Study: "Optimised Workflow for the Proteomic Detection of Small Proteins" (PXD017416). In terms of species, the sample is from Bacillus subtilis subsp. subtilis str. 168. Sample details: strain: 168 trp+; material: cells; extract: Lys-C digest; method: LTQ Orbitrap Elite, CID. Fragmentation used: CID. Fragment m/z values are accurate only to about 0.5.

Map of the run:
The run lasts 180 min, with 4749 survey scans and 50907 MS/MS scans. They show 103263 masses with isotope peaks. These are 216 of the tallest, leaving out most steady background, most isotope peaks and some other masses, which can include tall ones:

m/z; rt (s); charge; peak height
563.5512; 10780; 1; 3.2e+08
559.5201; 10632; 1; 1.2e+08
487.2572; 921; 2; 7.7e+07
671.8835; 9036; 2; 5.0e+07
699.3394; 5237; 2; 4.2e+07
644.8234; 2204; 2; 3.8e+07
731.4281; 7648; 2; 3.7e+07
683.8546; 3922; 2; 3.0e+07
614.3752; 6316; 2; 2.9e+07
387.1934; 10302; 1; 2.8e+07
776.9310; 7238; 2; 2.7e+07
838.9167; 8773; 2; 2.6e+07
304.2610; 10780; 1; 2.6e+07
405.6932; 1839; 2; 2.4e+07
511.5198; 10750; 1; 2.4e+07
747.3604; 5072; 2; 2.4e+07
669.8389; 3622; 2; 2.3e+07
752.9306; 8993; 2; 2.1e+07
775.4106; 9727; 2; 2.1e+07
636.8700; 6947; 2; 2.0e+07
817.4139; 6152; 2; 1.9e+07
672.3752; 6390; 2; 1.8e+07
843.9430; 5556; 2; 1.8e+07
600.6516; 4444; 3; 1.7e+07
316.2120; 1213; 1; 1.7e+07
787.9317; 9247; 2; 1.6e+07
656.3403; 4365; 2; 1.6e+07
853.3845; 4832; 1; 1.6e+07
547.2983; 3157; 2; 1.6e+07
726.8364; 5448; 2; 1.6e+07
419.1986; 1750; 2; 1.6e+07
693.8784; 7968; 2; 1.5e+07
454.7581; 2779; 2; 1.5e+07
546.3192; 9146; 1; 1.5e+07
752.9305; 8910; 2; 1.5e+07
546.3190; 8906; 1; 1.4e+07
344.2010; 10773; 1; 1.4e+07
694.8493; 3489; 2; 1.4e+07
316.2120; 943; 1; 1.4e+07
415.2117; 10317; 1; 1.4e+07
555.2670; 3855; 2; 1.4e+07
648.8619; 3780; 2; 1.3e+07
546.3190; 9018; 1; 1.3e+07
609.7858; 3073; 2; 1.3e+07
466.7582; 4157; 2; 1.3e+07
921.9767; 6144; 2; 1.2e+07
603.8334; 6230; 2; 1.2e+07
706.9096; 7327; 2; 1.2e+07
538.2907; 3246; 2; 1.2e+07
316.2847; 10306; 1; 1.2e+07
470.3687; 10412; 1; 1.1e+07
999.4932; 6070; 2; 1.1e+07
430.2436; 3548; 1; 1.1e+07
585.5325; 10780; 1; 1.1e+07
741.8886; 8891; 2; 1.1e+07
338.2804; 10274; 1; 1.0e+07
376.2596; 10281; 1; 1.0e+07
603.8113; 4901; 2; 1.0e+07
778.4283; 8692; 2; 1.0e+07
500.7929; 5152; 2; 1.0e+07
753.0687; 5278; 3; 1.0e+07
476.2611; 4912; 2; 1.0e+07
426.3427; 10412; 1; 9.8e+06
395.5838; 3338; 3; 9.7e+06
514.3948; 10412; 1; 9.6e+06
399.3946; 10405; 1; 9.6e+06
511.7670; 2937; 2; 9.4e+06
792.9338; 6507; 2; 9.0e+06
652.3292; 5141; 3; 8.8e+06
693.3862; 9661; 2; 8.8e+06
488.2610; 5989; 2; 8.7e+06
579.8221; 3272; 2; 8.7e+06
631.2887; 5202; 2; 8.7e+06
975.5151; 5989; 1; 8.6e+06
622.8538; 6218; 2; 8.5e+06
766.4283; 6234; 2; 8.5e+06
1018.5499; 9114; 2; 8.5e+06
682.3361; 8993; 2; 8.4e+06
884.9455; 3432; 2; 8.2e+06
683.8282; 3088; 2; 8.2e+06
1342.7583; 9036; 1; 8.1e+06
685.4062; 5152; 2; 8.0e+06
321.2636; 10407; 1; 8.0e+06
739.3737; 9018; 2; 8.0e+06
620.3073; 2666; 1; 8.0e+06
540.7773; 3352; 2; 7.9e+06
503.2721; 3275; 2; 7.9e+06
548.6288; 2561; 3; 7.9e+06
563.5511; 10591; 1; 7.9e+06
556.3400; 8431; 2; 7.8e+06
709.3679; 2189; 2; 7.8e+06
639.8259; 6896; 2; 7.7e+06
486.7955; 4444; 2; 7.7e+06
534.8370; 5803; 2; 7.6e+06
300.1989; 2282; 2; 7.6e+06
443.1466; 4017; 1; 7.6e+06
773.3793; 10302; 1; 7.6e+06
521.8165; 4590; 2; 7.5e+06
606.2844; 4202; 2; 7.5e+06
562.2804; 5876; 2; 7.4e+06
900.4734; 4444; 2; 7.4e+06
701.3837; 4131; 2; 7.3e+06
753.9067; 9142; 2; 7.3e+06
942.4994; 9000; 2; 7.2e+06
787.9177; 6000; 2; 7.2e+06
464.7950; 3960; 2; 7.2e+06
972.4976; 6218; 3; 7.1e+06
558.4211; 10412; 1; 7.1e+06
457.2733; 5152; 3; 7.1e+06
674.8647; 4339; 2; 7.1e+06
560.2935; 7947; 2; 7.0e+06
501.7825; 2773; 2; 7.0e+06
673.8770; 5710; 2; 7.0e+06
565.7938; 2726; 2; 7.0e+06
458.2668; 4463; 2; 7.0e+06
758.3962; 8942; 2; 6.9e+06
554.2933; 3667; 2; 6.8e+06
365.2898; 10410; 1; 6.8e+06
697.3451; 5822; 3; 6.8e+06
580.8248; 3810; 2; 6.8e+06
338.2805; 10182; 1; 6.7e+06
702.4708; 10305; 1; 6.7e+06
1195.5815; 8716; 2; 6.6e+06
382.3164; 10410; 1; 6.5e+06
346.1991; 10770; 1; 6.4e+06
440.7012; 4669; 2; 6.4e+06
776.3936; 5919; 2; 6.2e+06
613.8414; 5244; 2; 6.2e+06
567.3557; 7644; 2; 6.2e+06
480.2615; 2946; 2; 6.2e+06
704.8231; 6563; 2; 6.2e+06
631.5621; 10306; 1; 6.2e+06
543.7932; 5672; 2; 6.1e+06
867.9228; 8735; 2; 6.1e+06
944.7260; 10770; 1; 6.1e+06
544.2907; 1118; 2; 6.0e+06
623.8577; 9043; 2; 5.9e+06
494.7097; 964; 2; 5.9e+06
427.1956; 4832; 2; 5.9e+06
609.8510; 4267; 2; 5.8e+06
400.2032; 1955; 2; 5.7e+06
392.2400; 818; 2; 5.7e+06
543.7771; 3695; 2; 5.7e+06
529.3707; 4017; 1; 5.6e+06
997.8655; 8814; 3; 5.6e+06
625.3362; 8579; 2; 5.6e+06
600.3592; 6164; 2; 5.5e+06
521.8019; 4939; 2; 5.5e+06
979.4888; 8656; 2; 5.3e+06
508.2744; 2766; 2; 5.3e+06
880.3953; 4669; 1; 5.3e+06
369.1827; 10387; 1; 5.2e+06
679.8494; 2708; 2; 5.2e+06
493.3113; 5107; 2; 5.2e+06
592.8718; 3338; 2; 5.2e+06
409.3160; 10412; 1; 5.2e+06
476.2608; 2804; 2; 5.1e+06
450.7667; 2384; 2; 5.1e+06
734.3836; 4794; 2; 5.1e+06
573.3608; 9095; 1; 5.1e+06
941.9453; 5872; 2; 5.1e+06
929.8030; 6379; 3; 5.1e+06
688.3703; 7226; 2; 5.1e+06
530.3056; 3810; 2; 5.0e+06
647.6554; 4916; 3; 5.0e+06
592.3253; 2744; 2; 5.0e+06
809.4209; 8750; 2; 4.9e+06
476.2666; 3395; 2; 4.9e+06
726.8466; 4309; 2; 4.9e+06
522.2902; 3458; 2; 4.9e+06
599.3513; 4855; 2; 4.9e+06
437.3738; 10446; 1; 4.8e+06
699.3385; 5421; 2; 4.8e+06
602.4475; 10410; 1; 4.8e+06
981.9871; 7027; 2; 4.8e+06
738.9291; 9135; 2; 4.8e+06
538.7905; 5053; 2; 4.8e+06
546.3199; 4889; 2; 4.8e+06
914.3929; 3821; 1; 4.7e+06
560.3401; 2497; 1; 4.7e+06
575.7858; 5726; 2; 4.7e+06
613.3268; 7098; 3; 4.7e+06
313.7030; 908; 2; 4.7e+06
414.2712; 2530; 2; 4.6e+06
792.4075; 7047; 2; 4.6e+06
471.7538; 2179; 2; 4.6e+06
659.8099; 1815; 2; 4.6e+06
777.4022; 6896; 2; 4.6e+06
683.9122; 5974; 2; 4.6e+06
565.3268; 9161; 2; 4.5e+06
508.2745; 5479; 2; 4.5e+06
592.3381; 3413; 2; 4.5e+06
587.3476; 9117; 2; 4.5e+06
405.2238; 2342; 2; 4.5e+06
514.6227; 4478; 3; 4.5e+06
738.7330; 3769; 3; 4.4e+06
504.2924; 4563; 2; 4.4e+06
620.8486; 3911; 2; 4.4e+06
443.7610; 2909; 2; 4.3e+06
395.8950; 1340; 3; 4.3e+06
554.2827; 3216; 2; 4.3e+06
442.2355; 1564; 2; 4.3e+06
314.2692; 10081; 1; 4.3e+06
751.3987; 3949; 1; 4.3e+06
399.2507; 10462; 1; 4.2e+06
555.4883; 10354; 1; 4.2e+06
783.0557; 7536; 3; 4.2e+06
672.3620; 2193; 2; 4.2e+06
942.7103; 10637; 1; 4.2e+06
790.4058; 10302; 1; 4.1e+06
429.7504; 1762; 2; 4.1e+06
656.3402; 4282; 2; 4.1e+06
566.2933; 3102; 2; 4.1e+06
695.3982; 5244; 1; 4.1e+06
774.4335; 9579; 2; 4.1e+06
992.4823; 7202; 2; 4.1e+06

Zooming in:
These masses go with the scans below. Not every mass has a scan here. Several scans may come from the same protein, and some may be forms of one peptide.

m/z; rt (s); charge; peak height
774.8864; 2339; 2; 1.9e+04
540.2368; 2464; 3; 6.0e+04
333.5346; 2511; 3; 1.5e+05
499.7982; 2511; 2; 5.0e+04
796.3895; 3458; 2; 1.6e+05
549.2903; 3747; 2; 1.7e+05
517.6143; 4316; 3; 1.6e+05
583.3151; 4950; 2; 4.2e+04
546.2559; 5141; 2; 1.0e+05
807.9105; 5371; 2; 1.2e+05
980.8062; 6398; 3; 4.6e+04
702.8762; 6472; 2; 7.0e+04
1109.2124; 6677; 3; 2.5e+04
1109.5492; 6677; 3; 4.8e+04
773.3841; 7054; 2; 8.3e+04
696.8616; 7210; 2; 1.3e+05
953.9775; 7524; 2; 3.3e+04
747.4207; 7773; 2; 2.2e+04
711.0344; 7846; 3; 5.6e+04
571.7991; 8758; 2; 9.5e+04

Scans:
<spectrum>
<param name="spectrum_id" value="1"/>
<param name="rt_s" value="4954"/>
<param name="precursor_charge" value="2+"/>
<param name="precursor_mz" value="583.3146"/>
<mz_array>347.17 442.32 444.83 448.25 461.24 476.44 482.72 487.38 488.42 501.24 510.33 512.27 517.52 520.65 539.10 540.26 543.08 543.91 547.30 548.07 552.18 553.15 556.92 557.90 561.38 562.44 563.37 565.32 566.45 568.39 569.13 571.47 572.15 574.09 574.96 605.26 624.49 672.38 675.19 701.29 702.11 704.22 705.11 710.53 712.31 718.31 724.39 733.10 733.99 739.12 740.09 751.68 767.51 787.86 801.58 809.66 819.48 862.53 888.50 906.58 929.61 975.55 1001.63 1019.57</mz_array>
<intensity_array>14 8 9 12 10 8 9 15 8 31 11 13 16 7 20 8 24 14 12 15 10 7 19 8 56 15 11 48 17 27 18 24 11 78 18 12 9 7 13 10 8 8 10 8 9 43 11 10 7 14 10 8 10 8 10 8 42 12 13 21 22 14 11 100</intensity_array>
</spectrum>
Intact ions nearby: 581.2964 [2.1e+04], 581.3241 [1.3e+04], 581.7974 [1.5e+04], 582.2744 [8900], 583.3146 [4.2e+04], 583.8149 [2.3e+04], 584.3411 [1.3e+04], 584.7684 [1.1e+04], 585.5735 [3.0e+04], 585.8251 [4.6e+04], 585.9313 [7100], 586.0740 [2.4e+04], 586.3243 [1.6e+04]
Matched peaks: 347.17 = y(3), 442.32 = b(4), 448.25 = y(4), 561.38 = y(5), 562.44 = y(5) iso1, 574.09 = parent-18^2, 605.26 = b(5), 718.31 = b(6), 724.39 = y(6), 819.48 = b(7), 888.50 = b(8)-18, 906.58 = b(8), 975.55 = y(8)-18, 1001.63 = b(9)-18, 1019.57 = b(9)
Top candidate: N[+0.9840]GRIYLTSIQ
Confidence in the match: fairly high, 95%

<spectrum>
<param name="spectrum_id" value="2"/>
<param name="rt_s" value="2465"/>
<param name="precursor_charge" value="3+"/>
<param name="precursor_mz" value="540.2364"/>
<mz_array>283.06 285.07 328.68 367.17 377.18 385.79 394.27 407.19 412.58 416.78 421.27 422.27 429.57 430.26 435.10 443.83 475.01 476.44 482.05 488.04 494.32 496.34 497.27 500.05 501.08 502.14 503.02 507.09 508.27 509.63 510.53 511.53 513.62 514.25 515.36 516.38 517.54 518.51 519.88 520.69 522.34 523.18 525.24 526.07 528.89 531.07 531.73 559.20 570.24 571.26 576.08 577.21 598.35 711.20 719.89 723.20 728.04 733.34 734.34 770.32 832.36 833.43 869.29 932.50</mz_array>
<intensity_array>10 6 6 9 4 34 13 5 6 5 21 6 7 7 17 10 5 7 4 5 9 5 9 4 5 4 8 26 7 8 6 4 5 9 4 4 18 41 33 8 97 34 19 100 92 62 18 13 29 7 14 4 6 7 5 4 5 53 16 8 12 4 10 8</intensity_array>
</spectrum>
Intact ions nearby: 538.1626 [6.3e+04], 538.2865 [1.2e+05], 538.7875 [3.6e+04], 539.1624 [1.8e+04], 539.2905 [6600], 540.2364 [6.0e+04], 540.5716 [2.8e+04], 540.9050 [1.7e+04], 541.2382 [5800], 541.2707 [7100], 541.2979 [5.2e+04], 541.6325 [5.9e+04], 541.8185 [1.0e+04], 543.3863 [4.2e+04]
Matched peaks: 367.17 = y(5)^2, 394.27 = b(6)^2, 407.19 = y(3), 416.78 = y(6)^2, 443.83 = b(7)^2, 522.34 = y(8)^2, 525.24 = b(8)^2, 570.24 = y(4), 571.26 = y(4) iso1, 576.08 = b(4), 577.21 = b(4) iso1, 719.89 = y(11)^2, 733.34 = y(5), 734.34 = y(5) iso1, 832.36 = y(6), 833.43 = y(6) iso1
Top candidate: [+43.0058]-HEHEPNVYYMEK
Confidence in the match: medium, 75%

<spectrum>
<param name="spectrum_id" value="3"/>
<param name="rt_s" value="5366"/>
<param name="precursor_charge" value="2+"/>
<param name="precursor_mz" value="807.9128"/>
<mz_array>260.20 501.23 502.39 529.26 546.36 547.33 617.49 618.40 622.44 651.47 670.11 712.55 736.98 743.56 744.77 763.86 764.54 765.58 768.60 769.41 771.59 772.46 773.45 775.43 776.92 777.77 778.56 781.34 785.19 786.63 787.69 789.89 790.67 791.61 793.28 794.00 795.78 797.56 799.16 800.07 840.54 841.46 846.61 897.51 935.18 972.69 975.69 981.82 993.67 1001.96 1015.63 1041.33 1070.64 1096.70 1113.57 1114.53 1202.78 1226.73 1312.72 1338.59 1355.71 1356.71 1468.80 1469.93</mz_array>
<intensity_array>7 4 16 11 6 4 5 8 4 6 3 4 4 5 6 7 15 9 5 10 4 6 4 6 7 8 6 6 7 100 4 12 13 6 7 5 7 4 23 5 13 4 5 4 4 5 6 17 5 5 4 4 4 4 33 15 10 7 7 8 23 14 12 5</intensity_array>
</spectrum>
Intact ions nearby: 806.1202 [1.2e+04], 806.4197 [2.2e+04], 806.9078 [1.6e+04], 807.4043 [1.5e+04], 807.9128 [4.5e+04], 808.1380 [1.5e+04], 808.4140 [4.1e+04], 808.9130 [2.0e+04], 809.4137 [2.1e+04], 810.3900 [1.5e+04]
Matched peaks: 260.20 = y(2), 502.39 = y(4), 617.49 = y(5), 622.44 = b(5), 769.41 = b(6), 775.43 = y(7), 799.16 = parent-18^2, 840.54 = b(7), 841.46 = b(7) iso1, 846.61 = y(8), 897.51 = b(8), 993.67 = y(9), 1113.57 = b(10), 1114.53 = b(10) iso1, 1226.73 = b(11), 1338.59 = b(12)-17, 1355.71 = b(12), 1356.71 = b(12) iso1, 1468.80 = b(13), 1469.93 = b(13) iso1
Top candidate: [+43.0058]-TRYSAFAGTDLELK
Confidence in the match: medium, 75%

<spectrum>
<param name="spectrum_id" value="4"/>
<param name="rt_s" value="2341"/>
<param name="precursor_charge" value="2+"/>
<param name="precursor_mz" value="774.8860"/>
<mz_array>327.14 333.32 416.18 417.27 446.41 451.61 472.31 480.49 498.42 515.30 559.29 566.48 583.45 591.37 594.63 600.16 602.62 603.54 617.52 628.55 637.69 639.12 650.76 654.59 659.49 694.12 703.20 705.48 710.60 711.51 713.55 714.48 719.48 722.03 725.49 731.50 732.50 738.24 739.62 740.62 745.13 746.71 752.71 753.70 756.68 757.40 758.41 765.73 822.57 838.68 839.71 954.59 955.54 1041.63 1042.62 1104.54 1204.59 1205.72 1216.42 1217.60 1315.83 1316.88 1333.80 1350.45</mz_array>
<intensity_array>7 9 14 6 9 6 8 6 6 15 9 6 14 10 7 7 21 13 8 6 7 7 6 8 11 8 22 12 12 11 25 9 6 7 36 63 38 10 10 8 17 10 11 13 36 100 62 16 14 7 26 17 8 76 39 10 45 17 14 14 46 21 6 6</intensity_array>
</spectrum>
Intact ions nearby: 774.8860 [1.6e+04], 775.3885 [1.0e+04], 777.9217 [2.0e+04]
Matched peaks: 327.14 = b(4)-18, 333.32 = y(3), 446.41 = y(4), 480.49 = a(5), 566.48 = y(5)-17, 583.45 = y(5), 659.49 = y(11)^2, 703.20 = y(12)^2, 710.60 = b(7), 746.71 = y(13)^2, 822.57 = y(7)-17, 838.68 = b(8), 839.71 = y(7), 954.59 = y(8), 955.54 = y(8) iso1, 1041.63 = y(9), 1042.62 = y(9) iso1, 1204.59 = y(10), 1205.72 = y(10) iso1, 1216.42 = b(11), 1315.83 = b(12), 1316.88 = b(12) iso1
Top candidate: GSSLYSDQQHLVSK
Confidence in the match: high, 99%

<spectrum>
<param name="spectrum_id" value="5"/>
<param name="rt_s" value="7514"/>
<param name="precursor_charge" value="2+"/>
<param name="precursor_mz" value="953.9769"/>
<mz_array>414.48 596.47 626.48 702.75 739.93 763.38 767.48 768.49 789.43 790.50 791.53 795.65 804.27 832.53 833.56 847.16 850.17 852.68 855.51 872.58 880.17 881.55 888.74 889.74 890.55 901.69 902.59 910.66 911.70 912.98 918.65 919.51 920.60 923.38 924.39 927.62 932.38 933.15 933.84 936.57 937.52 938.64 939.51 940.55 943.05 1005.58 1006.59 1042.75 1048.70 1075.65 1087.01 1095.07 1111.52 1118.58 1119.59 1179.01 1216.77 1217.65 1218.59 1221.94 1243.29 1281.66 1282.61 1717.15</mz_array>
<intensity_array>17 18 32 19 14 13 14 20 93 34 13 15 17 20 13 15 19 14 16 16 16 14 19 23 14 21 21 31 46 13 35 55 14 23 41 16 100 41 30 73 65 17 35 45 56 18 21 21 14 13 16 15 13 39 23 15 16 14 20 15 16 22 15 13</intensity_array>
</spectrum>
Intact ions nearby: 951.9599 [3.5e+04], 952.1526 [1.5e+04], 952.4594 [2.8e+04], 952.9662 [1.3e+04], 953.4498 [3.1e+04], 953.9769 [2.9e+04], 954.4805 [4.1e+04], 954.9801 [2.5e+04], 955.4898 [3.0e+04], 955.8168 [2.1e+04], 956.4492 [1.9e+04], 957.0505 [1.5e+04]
Matched peaks: nothing assigned
Top candidate: no peptide assigned

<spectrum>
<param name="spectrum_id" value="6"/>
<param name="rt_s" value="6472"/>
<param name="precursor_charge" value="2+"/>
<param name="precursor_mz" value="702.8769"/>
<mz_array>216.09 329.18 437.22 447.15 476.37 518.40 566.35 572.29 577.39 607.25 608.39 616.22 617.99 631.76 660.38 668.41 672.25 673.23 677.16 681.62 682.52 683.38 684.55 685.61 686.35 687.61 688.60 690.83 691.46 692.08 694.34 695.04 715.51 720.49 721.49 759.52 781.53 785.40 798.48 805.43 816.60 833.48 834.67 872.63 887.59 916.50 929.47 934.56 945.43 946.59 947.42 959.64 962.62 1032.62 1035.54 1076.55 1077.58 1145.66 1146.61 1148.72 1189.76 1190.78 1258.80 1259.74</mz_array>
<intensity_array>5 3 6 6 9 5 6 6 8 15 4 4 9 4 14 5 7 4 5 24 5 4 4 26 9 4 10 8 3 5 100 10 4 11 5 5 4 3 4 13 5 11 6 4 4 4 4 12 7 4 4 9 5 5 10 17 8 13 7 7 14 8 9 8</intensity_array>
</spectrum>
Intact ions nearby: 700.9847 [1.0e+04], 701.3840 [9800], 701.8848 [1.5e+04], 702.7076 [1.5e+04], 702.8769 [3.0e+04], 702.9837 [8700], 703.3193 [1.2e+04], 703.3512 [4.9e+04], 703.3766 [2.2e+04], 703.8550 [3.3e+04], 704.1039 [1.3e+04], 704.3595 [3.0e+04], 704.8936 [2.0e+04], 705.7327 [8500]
Matched peaks: 216.09 = b(2), 329.18 = b(3), 476.37 = y(4), 572.29 = b(5), 607.25 = y(5), 608.39 = y(5) iso1, 668.41 = b(6)-17, 685.61 = b(6), 694.34 = parent-18^2, 720.49 = y(6), 721.49 = y(6) iso1, 781.53 = b(7)-17, 798.48 = b(7), 816.60 = y(7)-17, 833.48 = y(7), 834.67 = y(7) iso1, 929.47 = b(8), 962.62 = y(8), 1076.55 = y(9), 1077.58 = y(9) iso1, 1145.66 = b(10), 1146.61 = b(10) iso1, 1189.76 = y(10), 1190.78 = y(10) iso1, 1258.80 = b(11), 1259.74 = b(11) iso1
Top candidate: SQINELLMDTIK
Confidence in the match: high, 99%

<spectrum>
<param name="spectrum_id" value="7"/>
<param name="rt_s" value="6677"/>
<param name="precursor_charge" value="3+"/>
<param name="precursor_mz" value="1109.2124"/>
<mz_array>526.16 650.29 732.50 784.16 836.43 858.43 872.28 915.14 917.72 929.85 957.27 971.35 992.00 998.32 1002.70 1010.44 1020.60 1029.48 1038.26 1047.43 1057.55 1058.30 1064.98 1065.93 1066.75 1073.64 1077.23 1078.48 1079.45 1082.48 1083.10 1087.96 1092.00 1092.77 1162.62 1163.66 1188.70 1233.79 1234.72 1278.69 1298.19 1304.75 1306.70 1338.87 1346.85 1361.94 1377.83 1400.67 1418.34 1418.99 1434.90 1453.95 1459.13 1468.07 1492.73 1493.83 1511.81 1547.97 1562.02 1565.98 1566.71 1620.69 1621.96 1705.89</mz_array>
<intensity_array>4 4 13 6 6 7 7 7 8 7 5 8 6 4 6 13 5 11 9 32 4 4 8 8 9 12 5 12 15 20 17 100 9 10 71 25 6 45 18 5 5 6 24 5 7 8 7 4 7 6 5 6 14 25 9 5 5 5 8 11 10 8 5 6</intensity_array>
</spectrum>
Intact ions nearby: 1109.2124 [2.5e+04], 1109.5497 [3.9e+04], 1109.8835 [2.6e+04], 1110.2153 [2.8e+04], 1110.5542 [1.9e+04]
Matched peaks: 650.29 = b(6), 732.50 = y(7), 836.43 = b(8), 917.72 = y(19)^2, 1010.44 = y(21)^2, 1038.26 = b(21)-18^2, 1047.43 = b(21)^2, 1073.64 = b(22)-18^2, 1078.48 = b(10), 1082.48 = b(22)^2, 1162.62 = y(11), 1163.66 = y(11) iso1, 1188.70 = y(24)^2, 1233.79 = y(12), 1234.72 = y(12) iso1, 1278.69 = a(12), 1304.75 = y(13), 1306.70 = b(12), 1338.87 = y(27)^2, 1361.94 = b(27)^2, 1377.83 = b(13), 1418.34 = b(28)^2, 1459.13 = b(29)-18^2 or b(29)-17^2, 1468.07 = b(29)^2, 1492.73 = b(14), 1493.83 = b(14) iso1, 1547.97 = y(15), 1562.02 = b(31)^2, 1620.69 = b(16), 1705.89 = y(17)
Top candidate: HDGIVQSVNQDIADGATGDQAAGPYIQIVSTGK
Confidence in the match: high, 99%

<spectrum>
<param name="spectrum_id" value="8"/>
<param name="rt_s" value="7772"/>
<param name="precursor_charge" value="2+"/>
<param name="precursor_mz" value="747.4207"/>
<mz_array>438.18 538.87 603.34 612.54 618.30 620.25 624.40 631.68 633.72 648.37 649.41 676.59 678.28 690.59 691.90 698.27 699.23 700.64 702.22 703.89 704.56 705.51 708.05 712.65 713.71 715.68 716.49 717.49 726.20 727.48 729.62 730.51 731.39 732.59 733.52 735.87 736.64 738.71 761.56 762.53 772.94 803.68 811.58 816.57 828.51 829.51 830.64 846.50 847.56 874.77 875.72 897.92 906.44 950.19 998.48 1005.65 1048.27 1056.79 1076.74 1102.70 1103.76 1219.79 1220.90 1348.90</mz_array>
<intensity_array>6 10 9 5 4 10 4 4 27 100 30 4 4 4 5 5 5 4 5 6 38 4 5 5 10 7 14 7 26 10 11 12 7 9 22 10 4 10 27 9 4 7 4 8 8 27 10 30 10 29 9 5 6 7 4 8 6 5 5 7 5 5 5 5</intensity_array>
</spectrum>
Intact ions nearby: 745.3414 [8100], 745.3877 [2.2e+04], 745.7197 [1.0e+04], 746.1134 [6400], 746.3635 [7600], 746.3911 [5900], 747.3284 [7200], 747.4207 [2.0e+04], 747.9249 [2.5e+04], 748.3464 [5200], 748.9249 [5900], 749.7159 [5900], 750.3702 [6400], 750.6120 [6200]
Matched peaks: 603.34 = b(5)-17, 620.25 = b(5), 633.72 = y(10)^2, 648.37 = y(5), 649.41 = y(5) iso1, 716.49 = b(6)-17, 717.49 = b(6)-17 iso1, 733.52 = b(6), 738.71 = parent-18^2, 761.56 = y(6), 762.53 = y(6) iso1, 828.51 = b(7)-18, 829.51 = b(7)-17, 830.64 = b(7)-17 iso1, 846.50 = b(7), 847.56 = b(7) iso1, 874.77 = y(7), 875.72 = y(7) iso1, 1056.79 = b(9), 1102.70 = y(9), 1103.76 = y(9) iso1, 1219.79 = b(10)
Top candidate: DLYGK[+43.0058]LLPLYQK
Confidence in the match: fairly high, 90%

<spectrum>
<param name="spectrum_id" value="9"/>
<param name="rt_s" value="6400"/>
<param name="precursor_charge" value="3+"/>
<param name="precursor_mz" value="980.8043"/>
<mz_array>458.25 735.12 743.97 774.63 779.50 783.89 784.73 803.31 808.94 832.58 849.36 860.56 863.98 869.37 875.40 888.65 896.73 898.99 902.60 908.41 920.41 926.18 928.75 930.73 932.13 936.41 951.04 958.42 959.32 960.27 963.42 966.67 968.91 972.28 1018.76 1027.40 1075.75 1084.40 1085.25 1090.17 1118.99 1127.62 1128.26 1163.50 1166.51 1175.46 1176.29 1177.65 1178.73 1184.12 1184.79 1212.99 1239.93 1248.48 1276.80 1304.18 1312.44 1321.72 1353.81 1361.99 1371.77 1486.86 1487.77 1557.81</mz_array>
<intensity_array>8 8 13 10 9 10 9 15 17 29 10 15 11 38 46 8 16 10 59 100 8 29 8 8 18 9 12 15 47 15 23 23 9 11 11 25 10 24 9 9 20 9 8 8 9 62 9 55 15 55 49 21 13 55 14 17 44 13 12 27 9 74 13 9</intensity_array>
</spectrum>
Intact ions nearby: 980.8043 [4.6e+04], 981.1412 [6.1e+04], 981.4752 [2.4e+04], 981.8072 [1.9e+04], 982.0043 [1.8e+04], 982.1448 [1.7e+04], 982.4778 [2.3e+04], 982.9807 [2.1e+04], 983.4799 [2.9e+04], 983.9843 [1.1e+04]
Matched peaks: 774.63 = y(8), 808.94 = b(23)^3, 832.58 = b(24)^3, 849.36 = b(16)^2, 875.40 = b(25)^3, 888.65 = y(9), 908.41 = b(26)^3, 932.13 = b(27)^3 or y(27)-18^3, 958.42 = b(9)-17, 959.32 = y(10), 960.27 = y(10) iso1, 1027.40 = b(19)^2, 1084.40 = b(20)^2, 1127.62 = b(21)^2, 1184.12 = b(22)^2, 1212.99 = b(23)^2, 1248.48 = b(24)^2, 1312.44 = b(25)^2, 1321.72 = y(25)^2, 1361.99 = b(26)^2
Top candidate: QAVASFNQEGHAWALSHFANSIGAQVAE
Confidence in the match: fairly high, 90%

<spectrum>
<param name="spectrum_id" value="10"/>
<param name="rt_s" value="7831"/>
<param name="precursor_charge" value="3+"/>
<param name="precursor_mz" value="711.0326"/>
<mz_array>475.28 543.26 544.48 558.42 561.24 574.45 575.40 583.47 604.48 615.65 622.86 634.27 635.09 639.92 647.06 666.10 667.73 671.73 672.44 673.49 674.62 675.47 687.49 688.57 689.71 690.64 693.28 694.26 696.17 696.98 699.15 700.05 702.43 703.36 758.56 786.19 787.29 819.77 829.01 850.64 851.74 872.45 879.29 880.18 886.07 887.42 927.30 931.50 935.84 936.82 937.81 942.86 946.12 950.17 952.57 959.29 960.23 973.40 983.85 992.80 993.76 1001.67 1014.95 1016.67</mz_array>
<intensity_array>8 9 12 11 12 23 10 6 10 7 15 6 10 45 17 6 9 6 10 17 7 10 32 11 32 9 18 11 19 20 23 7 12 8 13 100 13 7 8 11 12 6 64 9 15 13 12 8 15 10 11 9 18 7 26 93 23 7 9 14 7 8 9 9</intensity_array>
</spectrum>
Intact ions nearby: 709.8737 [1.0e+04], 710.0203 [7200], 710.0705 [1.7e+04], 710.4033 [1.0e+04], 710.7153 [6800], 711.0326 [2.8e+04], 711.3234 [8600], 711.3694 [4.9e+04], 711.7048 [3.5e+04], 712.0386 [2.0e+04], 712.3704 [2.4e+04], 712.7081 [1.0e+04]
Matched peaks: 475.28 = y(4), 543.26 = b(5)-18, 558.42 = b(10)^2, 561.24 = b(5), 574.45 = y(5), 575.40 = y(5) iso1, 622.86 = b(11)^2, 639.92 = y(17)^3, 687.49 = y(6), 688.57 = y(6) iso1, 758.56 = y(7), 786.19 = y(14)^2, 829.01 = b(15)^2, 850.64 = y(15)^2, 879.29 = y(16)^2, 886.07 = b(16)^2, 887.42 = y(8), 950.17 = y(17)-18^2, 959.29 = y(17)^2, 1016.67 = y(9)
Top candidate: LTC[+57.0215]GEPGRMIEEAIVNLTK
Confidence in the match: high, 99%

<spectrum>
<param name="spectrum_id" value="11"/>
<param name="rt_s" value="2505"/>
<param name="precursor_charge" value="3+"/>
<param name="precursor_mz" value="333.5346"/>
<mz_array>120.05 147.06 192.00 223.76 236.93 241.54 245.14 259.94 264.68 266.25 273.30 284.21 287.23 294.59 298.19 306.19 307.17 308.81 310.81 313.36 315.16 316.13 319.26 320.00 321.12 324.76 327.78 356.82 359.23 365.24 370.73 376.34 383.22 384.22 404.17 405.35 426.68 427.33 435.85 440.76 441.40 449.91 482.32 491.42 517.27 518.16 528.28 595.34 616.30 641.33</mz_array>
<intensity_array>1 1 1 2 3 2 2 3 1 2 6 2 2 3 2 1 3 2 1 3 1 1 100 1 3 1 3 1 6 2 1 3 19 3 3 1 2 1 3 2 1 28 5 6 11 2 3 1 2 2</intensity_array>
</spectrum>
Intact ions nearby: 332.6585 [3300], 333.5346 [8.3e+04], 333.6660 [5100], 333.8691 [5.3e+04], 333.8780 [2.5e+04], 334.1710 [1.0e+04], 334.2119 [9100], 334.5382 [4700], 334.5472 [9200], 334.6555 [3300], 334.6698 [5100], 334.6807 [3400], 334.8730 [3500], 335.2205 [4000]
Matched peaks: 284.21 = y(2), 365.24 = y(3)-18, 383.22 = y(3), 384.22 = y(3) iso1, 404.17 = b(3), 405.35 = b(3) iso1, 449.91 = y(7)^2, 482.32 = y(4), 517.27 = b(4), 518.16 = b(4) iso1
Top candidate: [+43.0058]-GFRIVVHK
Confidence in the match: fairly high, 85%

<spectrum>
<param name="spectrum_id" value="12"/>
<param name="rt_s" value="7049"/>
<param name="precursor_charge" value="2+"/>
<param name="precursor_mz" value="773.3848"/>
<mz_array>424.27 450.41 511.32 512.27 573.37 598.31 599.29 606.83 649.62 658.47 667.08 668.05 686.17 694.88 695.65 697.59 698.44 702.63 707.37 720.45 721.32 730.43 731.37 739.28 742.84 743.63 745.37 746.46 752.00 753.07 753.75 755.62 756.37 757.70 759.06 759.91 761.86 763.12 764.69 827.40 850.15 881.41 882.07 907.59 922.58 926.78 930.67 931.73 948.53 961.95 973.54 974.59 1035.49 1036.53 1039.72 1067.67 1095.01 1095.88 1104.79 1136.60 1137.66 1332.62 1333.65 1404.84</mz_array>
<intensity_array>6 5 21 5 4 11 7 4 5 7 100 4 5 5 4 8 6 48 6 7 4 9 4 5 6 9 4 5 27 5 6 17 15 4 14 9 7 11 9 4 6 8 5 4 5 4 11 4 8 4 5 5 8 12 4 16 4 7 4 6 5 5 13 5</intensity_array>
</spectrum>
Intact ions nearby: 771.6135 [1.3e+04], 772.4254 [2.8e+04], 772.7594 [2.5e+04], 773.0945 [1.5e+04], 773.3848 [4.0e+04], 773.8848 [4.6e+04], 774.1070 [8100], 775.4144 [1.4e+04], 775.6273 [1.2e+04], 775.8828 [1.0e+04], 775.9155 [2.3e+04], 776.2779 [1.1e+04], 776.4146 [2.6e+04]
Matched peaks: 424.27 = y(3), 511.32 = y(4), 512.27 = y(4) iso1, 573.37 = b(5), 598.31 = y(5), 667.08 = y(11)^2, 702.63 = y(12)^2, 720.45 = b(6), 721.32 = b(6) iso1, 764.69 = parent-18^2, 930.67 = b(8)-18, 931.73 = b(8)-18 iso1, 948.53 = b(8), 973.54 = y(8), 1035.49 = b(9), 1136.60 = y(9), 1137.66 = y(9) iso1, 1332.62 = y(11)
Top candidate: [+43.0058]-VAPVYFEVSSNYK
Confidence in the match: fairly high, 85%

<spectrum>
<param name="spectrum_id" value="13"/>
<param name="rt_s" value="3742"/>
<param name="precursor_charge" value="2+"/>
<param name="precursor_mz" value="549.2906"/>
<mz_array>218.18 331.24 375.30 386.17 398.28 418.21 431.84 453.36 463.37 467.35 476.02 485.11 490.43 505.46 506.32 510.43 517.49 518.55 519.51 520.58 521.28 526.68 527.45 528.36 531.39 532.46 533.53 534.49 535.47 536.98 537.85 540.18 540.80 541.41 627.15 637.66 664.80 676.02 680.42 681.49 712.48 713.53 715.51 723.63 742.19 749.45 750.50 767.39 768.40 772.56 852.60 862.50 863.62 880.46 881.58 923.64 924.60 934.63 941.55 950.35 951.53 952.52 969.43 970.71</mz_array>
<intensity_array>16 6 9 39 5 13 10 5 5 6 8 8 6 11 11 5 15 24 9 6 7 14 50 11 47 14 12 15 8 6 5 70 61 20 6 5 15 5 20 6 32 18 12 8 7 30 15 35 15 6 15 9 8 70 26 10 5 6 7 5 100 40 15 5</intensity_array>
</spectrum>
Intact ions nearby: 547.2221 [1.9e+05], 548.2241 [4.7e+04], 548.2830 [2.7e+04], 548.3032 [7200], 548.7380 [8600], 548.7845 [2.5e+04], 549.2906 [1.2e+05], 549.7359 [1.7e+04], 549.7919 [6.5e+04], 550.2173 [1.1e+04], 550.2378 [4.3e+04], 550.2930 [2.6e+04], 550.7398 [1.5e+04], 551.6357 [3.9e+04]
Matched peaks: 218.18 = y(2), 331.24 = y(3), 386.17 = b(3), 418.21 = y(4), 540.18 = parent-18^2, 680.42 = b(5), 681.49 = b(5) iso1, 712.48 = y(6), 713.53 = y(6) iso1, 749.45 = b(6)-18, 750.50 = b(6)-18 iso1, 767.39 = b(6), 768.40 = b(6) iso1, 862.50 = b(7)-18, 880.46 = b(7), 881.58 = b(7) iso1, 941.55 = y(8), 951.53 = b(8), 952.52 = b(8) iso1
Top candidate: RNDFFSLAK
Confidence in the match: high, 99%

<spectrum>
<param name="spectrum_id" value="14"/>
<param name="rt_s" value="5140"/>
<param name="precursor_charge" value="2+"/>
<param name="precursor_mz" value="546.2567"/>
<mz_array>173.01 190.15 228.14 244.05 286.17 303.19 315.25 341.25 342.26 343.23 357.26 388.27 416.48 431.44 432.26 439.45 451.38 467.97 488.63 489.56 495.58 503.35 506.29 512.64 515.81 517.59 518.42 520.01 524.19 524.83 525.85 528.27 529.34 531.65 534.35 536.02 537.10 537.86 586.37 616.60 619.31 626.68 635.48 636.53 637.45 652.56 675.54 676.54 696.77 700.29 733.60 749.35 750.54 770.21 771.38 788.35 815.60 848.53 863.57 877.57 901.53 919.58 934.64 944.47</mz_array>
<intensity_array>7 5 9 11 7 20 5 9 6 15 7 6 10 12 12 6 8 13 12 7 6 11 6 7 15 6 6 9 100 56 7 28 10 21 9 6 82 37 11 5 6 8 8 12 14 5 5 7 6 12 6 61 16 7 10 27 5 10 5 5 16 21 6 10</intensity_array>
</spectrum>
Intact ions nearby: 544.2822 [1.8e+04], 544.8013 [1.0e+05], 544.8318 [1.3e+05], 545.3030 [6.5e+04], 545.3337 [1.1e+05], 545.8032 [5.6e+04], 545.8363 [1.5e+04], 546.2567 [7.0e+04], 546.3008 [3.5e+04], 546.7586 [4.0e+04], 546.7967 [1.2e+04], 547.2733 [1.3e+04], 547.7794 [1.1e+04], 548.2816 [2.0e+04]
Matched peaks: 173.01 = b(1), 244.05 = b(2), 315.25 = a(3), 343.23 = b(3), 439.45 = y(3), 506.29 = b(4), 537.10 = parent-18^2, 586.37 = y(4), 635.48 = b(5)-18, 749.35 = y(5), 750.54 = y(5) iso1, 848.53 = y(6), 901.53 = y(7)-18, 919.58 = y(7)
Top candidate: [+43.0058]-EAVYFYEK
Confidence in the match: fairly high, 85%

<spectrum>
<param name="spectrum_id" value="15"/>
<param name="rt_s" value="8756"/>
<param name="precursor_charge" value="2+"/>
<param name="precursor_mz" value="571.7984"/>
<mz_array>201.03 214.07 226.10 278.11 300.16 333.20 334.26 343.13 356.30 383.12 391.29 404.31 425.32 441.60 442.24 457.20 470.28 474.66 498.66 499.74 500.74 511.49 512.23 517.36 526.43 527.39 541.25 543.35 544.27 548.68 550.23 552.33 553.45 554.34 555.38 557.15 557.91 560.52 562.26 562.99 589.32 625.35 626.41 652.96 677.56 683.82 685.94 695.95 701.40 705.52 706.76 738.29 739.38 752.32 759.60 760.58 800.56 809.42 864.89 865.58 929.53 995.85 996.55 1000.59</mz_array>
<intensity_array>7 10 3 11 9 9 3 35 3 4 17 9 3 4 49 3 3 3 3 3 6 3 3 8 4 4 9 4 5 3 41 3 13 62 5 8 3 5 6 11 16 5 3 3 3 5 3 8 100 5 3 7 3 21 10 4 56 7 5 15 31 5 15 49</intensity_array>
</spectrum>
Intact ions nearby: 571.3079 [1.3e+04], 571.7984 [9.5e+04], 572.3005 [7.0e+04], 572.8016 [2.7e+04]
Matched peaks: 214.07 = b(2), 278.11 = y(2), 343.13 = b(3), 391.29 = y(3), 442.24 = b(4), 554.34 = y(4), 555.38 = y(4) iso1, 562.99 = parent-18^2, 589.32 = b(5), 701.40 = y(5), 752.32 = b(6), 800.56 = y(6), 865.58 = b(7), 929.53 = y(7), 996.55 = b(8), 1000.59 = y(8)
Top candidate: [+43.0058]-VAEVFYIMK
Confidence in the match: fairly high, 90%

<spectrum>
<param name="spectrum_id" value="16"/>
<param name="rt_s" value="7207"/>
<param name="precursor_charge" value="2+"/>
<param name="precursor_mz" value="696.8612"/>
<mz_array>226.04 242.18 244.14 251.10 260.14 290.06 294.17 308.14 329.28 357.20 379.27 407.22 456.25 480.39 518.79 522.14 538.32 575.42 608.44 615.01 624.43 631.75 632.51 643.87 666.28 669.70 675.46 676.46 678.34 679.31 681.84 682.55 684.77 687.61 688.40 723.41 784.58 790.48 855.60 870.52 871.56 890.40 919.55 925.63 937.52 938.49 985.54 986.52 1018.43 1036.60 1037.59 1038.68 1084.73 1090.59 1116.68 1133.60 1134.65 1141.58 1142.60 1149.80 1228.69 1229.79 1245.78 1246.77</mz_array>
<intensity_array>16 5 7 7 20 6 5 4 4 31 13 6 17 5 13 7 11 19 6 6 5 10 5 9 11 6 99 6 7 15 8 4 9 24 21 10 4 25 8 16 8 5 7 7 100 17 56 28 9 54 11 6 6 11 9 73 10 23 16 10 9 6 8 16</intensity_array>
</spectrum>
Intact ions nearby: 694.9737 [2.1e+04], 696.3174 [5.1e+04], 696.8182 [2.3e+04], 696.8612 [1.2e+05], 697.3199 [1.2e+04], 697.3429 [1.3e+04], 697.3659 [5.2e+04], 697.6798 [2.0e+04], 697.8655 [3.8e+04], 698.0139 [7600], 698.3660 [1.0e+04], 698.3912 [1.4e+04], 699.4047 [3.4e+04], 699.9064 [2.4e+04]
Matched peaks: 226.04 = b(2)-18, 242.18 = y(2)-18, 244.14 = b(2), 260.14 = y(2), 329.28 = a(3), 357.20 = b(3), 456.25 = b(4), 518.79 = y(8)^2, 538.32 = y(4), 575.42 = y(9)^2 or a(5), 675.46 = y(5), 676.46 = y(5) iso1, 790.48 = y(6), 855.60 = b(7), 919.55 = y(7)-18, 937.52 = y(7), 938.49 = y(7) iso1, 1036.60 = y(8), 1037.59 = y(8) iso1, 1133.60 = b(9), 1134.65 = b(9) iso1, 1149.80 = y(9), 1228.69 = b(10)-18, 1229.79 = b(10)-18 iso1, 1245.78 = y(10)-17, 1246.77 = b(10)
Top candidate: [+43.0058]-SLLVFDHYDLK
Confidence in the match: fairly high, 85%

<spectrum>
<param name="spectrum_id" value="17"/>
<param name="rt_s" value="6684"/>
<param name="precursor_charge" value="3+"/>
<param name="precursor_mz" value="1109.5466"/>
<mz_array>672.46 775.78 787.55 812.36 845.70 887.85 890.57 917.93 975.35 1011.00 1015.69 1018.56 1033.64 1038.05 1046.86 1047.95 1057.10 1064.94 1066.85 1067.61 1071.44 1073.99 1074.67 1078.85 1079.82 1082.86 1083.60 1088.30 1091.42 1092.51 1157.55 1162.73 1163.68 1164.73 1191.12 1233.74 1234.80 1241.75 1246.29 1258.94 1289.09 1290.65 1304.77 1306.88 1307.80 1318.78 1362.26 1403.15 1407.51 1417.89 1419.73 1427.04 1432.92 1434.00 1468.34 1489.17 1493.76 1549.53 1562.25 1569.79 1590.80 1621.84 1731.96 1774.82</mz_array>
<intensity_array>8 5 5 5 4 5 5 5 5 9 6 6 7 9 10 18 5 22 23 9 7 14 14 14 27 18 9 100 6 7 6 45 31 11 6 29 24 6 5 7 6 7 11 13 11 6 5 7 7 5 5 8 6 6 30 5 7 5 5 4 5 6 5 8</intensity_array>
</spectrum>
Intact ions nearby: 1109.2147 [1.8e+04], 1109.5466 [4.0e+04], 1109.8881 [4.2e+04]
Matched peaks: 845.70 = y(8), 890.57 = b(18)^2, 1011.00 = y(21)^2, 1047.95 = b(21)^2, 1073.99 = b(22)-18^2, 1082.86 = b(22)^2, 1162.73 = y(11), 1163.68 = y(11) iso1, 1233.74 = y(12), 1234.80 = y(12) iso1, 1241.75 = b(25)^2, 1246.29 = y(25)^2, 1290.65 = b(12)-17, 1304.77 = y(13), 1362.26 = b(27)^2, 1403.15 = y(28)^2, 1432.92 = y(14), 1434.00 = y(14) iso1, 1468.34 = b(29)^2, 1493.76 = b(14), 1562.25 = b(31)^2, 1590.80 = b(32)^2, 1621.84 = b(16)
Top candidate: HDGIVQSVN[+0.9840]QDIADGATGDQAAGPYIQIVSTGK
Confidence in the match: low, 45%
Next best: HDGIVQSVNQ[+0.9840]DIADGATGDQAAGPYIQIVSTGK (very low, 20%); HDGIVQ[+0.9840]SVNQDIADGATGDQAAGPYIQIVSTGK (very low, 10%); HDGIVQSVNQDIADGATGDQ[+0.9840]AAGPYIQIVSTGK (very low, 10%)
The doubt is over which residue is modified.

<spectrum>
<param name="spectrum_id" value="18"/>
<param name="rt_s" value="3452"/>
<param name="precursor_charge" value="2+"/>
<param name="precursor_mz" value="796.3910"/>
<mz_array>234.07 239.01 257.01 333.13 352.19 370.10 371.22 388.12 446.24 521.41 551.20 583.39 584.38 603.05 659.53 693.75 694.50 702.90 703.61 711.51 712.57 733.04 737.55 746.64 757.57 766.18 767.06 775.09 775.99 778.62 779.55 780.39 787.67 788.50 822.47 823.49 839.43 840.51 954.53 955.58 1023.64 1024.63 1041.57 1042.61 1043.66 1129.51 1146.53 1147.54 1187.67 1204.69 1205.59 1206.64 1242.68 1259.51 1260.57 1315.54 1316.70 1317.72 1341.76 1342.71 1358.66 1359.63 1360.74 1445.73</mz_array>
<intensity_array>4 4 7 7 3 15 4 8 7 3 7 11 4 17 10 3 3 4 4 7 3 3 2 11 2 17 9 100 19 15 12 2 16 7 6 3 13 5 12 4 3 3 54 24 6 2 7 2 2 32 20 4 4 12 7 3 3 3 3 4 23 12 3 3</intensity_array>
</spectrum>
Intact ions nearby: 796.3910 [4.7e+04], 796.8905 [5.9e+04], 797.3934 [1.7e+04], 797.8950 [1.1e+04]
Compared with scan 4, this peptide measures about 43.01 Da heavier. Shared peaks include that scan's y(5), y(7), y(8), y(9), y(10), y(11)^2, y(12)^2 and y(13)^2. Moved by the same mass: that scan's b(11) to 1259.51, b(12) to 1358.66.
Matched peaks: 234.07 = y(2), 257.01 = b(3)-18, 333.13 = y(3), 370.10 = b(4)-18, 371.22 = b(4)-18 iso1, 388.12 = b(4), 446.24 = y(4), 521.41 = y(9)^2, 551.20 = b(5), 583.39 = y(5), 584.38 = y(5) iso1, 603.05 = y(10)^2, 659.53 = y(11)^2, 702.90 = y(12)^2, 711.51 = y(6), 712.57 = y(6) iso1, 746.64 = y(13)^2, 787.67 = parent-18^2, 822.47 = y(7)-17, 823.49 = y(7)-17 iso1, 839.43 = y(7), 840.51 = y(7) iso1, 954.53 = y(8), 955.58 = y(8) iso1, 1023.64 = y(9)-18, 1024.63 = y(9)-17, 1041.57 = y(9), 1042.61 = y(9) iso1, 1129.51 = b(10)-17, 1146.53 = b(10), 1147.54 = b(10) iso1, 1187.67 = y(10)-17, 1204.69 = y(10), 1205.59 = y(10) iso1, 1242.68 = b(11)-17, 1259.51 = b(11), 1260.57 = b(11) iso1, 1341.76 = b(12)-17, 1358.66 = b(12), 1359.63 = b(12) iso1, 1445.73 = b(13)
Top candidate: [+43.0058]-GSSLYSDQQHLVSK
Confidence in the match: fairly high, 85%

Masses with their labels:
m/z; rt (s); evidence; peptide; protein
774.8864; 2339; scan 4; GSSLYSDQQHLVSK; yvbJ
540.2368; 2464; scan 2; [+43.0058]-HEHEPNVYYMEK (uncertain); pncA, if the peptide is right
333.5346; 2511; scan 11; [+43.0058]-GFRIVVHK; pncA
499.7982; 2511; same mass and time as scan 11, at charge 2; [+43.0058]-GFRIVVHK; pncA
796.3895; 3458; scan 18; [+43.0058]-GSSLYSDQQHLVSK; yvbJ
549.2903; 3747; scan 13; RNDFFSLAK; rapB
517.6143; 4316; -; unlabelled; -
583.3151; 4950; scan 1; N[+0.9840]GRIYLTSIQ; yvbJ
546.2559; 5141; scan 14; [+43.0058]-EAVYFYEK; rapB
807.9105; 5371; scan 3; [+43.0058]-TRYSAFAGTDLELK (uncertain); pncA, if the peptide is right
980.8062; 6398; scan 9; QAVASFNQEGHAWALSHFANSIGAQVAE; pncA
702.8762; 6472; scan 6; SQINELLMDTIK; yvrP
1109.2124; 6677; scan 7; HDGIVQSVNQDIADGATGDQAAGPYIQIVSTGK; yvrP
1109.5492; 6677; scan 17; HDGIVQSVN[+0.9840]QDIADGATGDQAAGPYIQIVSTGK (site uncertain); yvrP
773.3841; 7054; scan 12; [+43.0058]-VAPVYFEVSSNYK; yvbJ
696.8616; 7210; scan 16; [+43.0058]-SLLVFDHYDLK; yvbJ
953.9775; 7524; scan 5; unlabelled; -
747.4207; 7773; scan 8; DLYGK[+43.0058]LLPLYQK; pncA
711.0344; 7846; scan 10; LTC[+57.0215]GEPGRMIEEAIVNLTK; pncA
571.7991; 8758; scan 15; [+43.0058]-VAEVFYIMK; rapB

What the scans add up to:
- Scans 1, 4, 12, 16 and 18: 4 peptides of Uncharacterized membrane protein YvbJ (yvbJ, O32247). These scans cover residues 157-180, 526-539 and 596-605 of its 605 residues.
- Scans 6, 7 and 17: 2 peptides of Putative efflux system protein YvrP (yvrP, O35007). These scans cover residues 192-224 and 229-240 of its 397 residues.
- Scans 8, 9, 10 and 11: 4 peptides of Uncharacterized isochorismatase family protein PncA (pncA, O32091). These scans cover residues 21-39, 80-91 and 148-183 of its 183 residues. Scans 2 and 3 may belong here too.
- Scans 13, 14 and 15: 3 peptides of Response regulator aspartate phosphatase B (rapB, P70962). These scans cover residues 146-154, 293-301 and 353-360 of its 377 residues.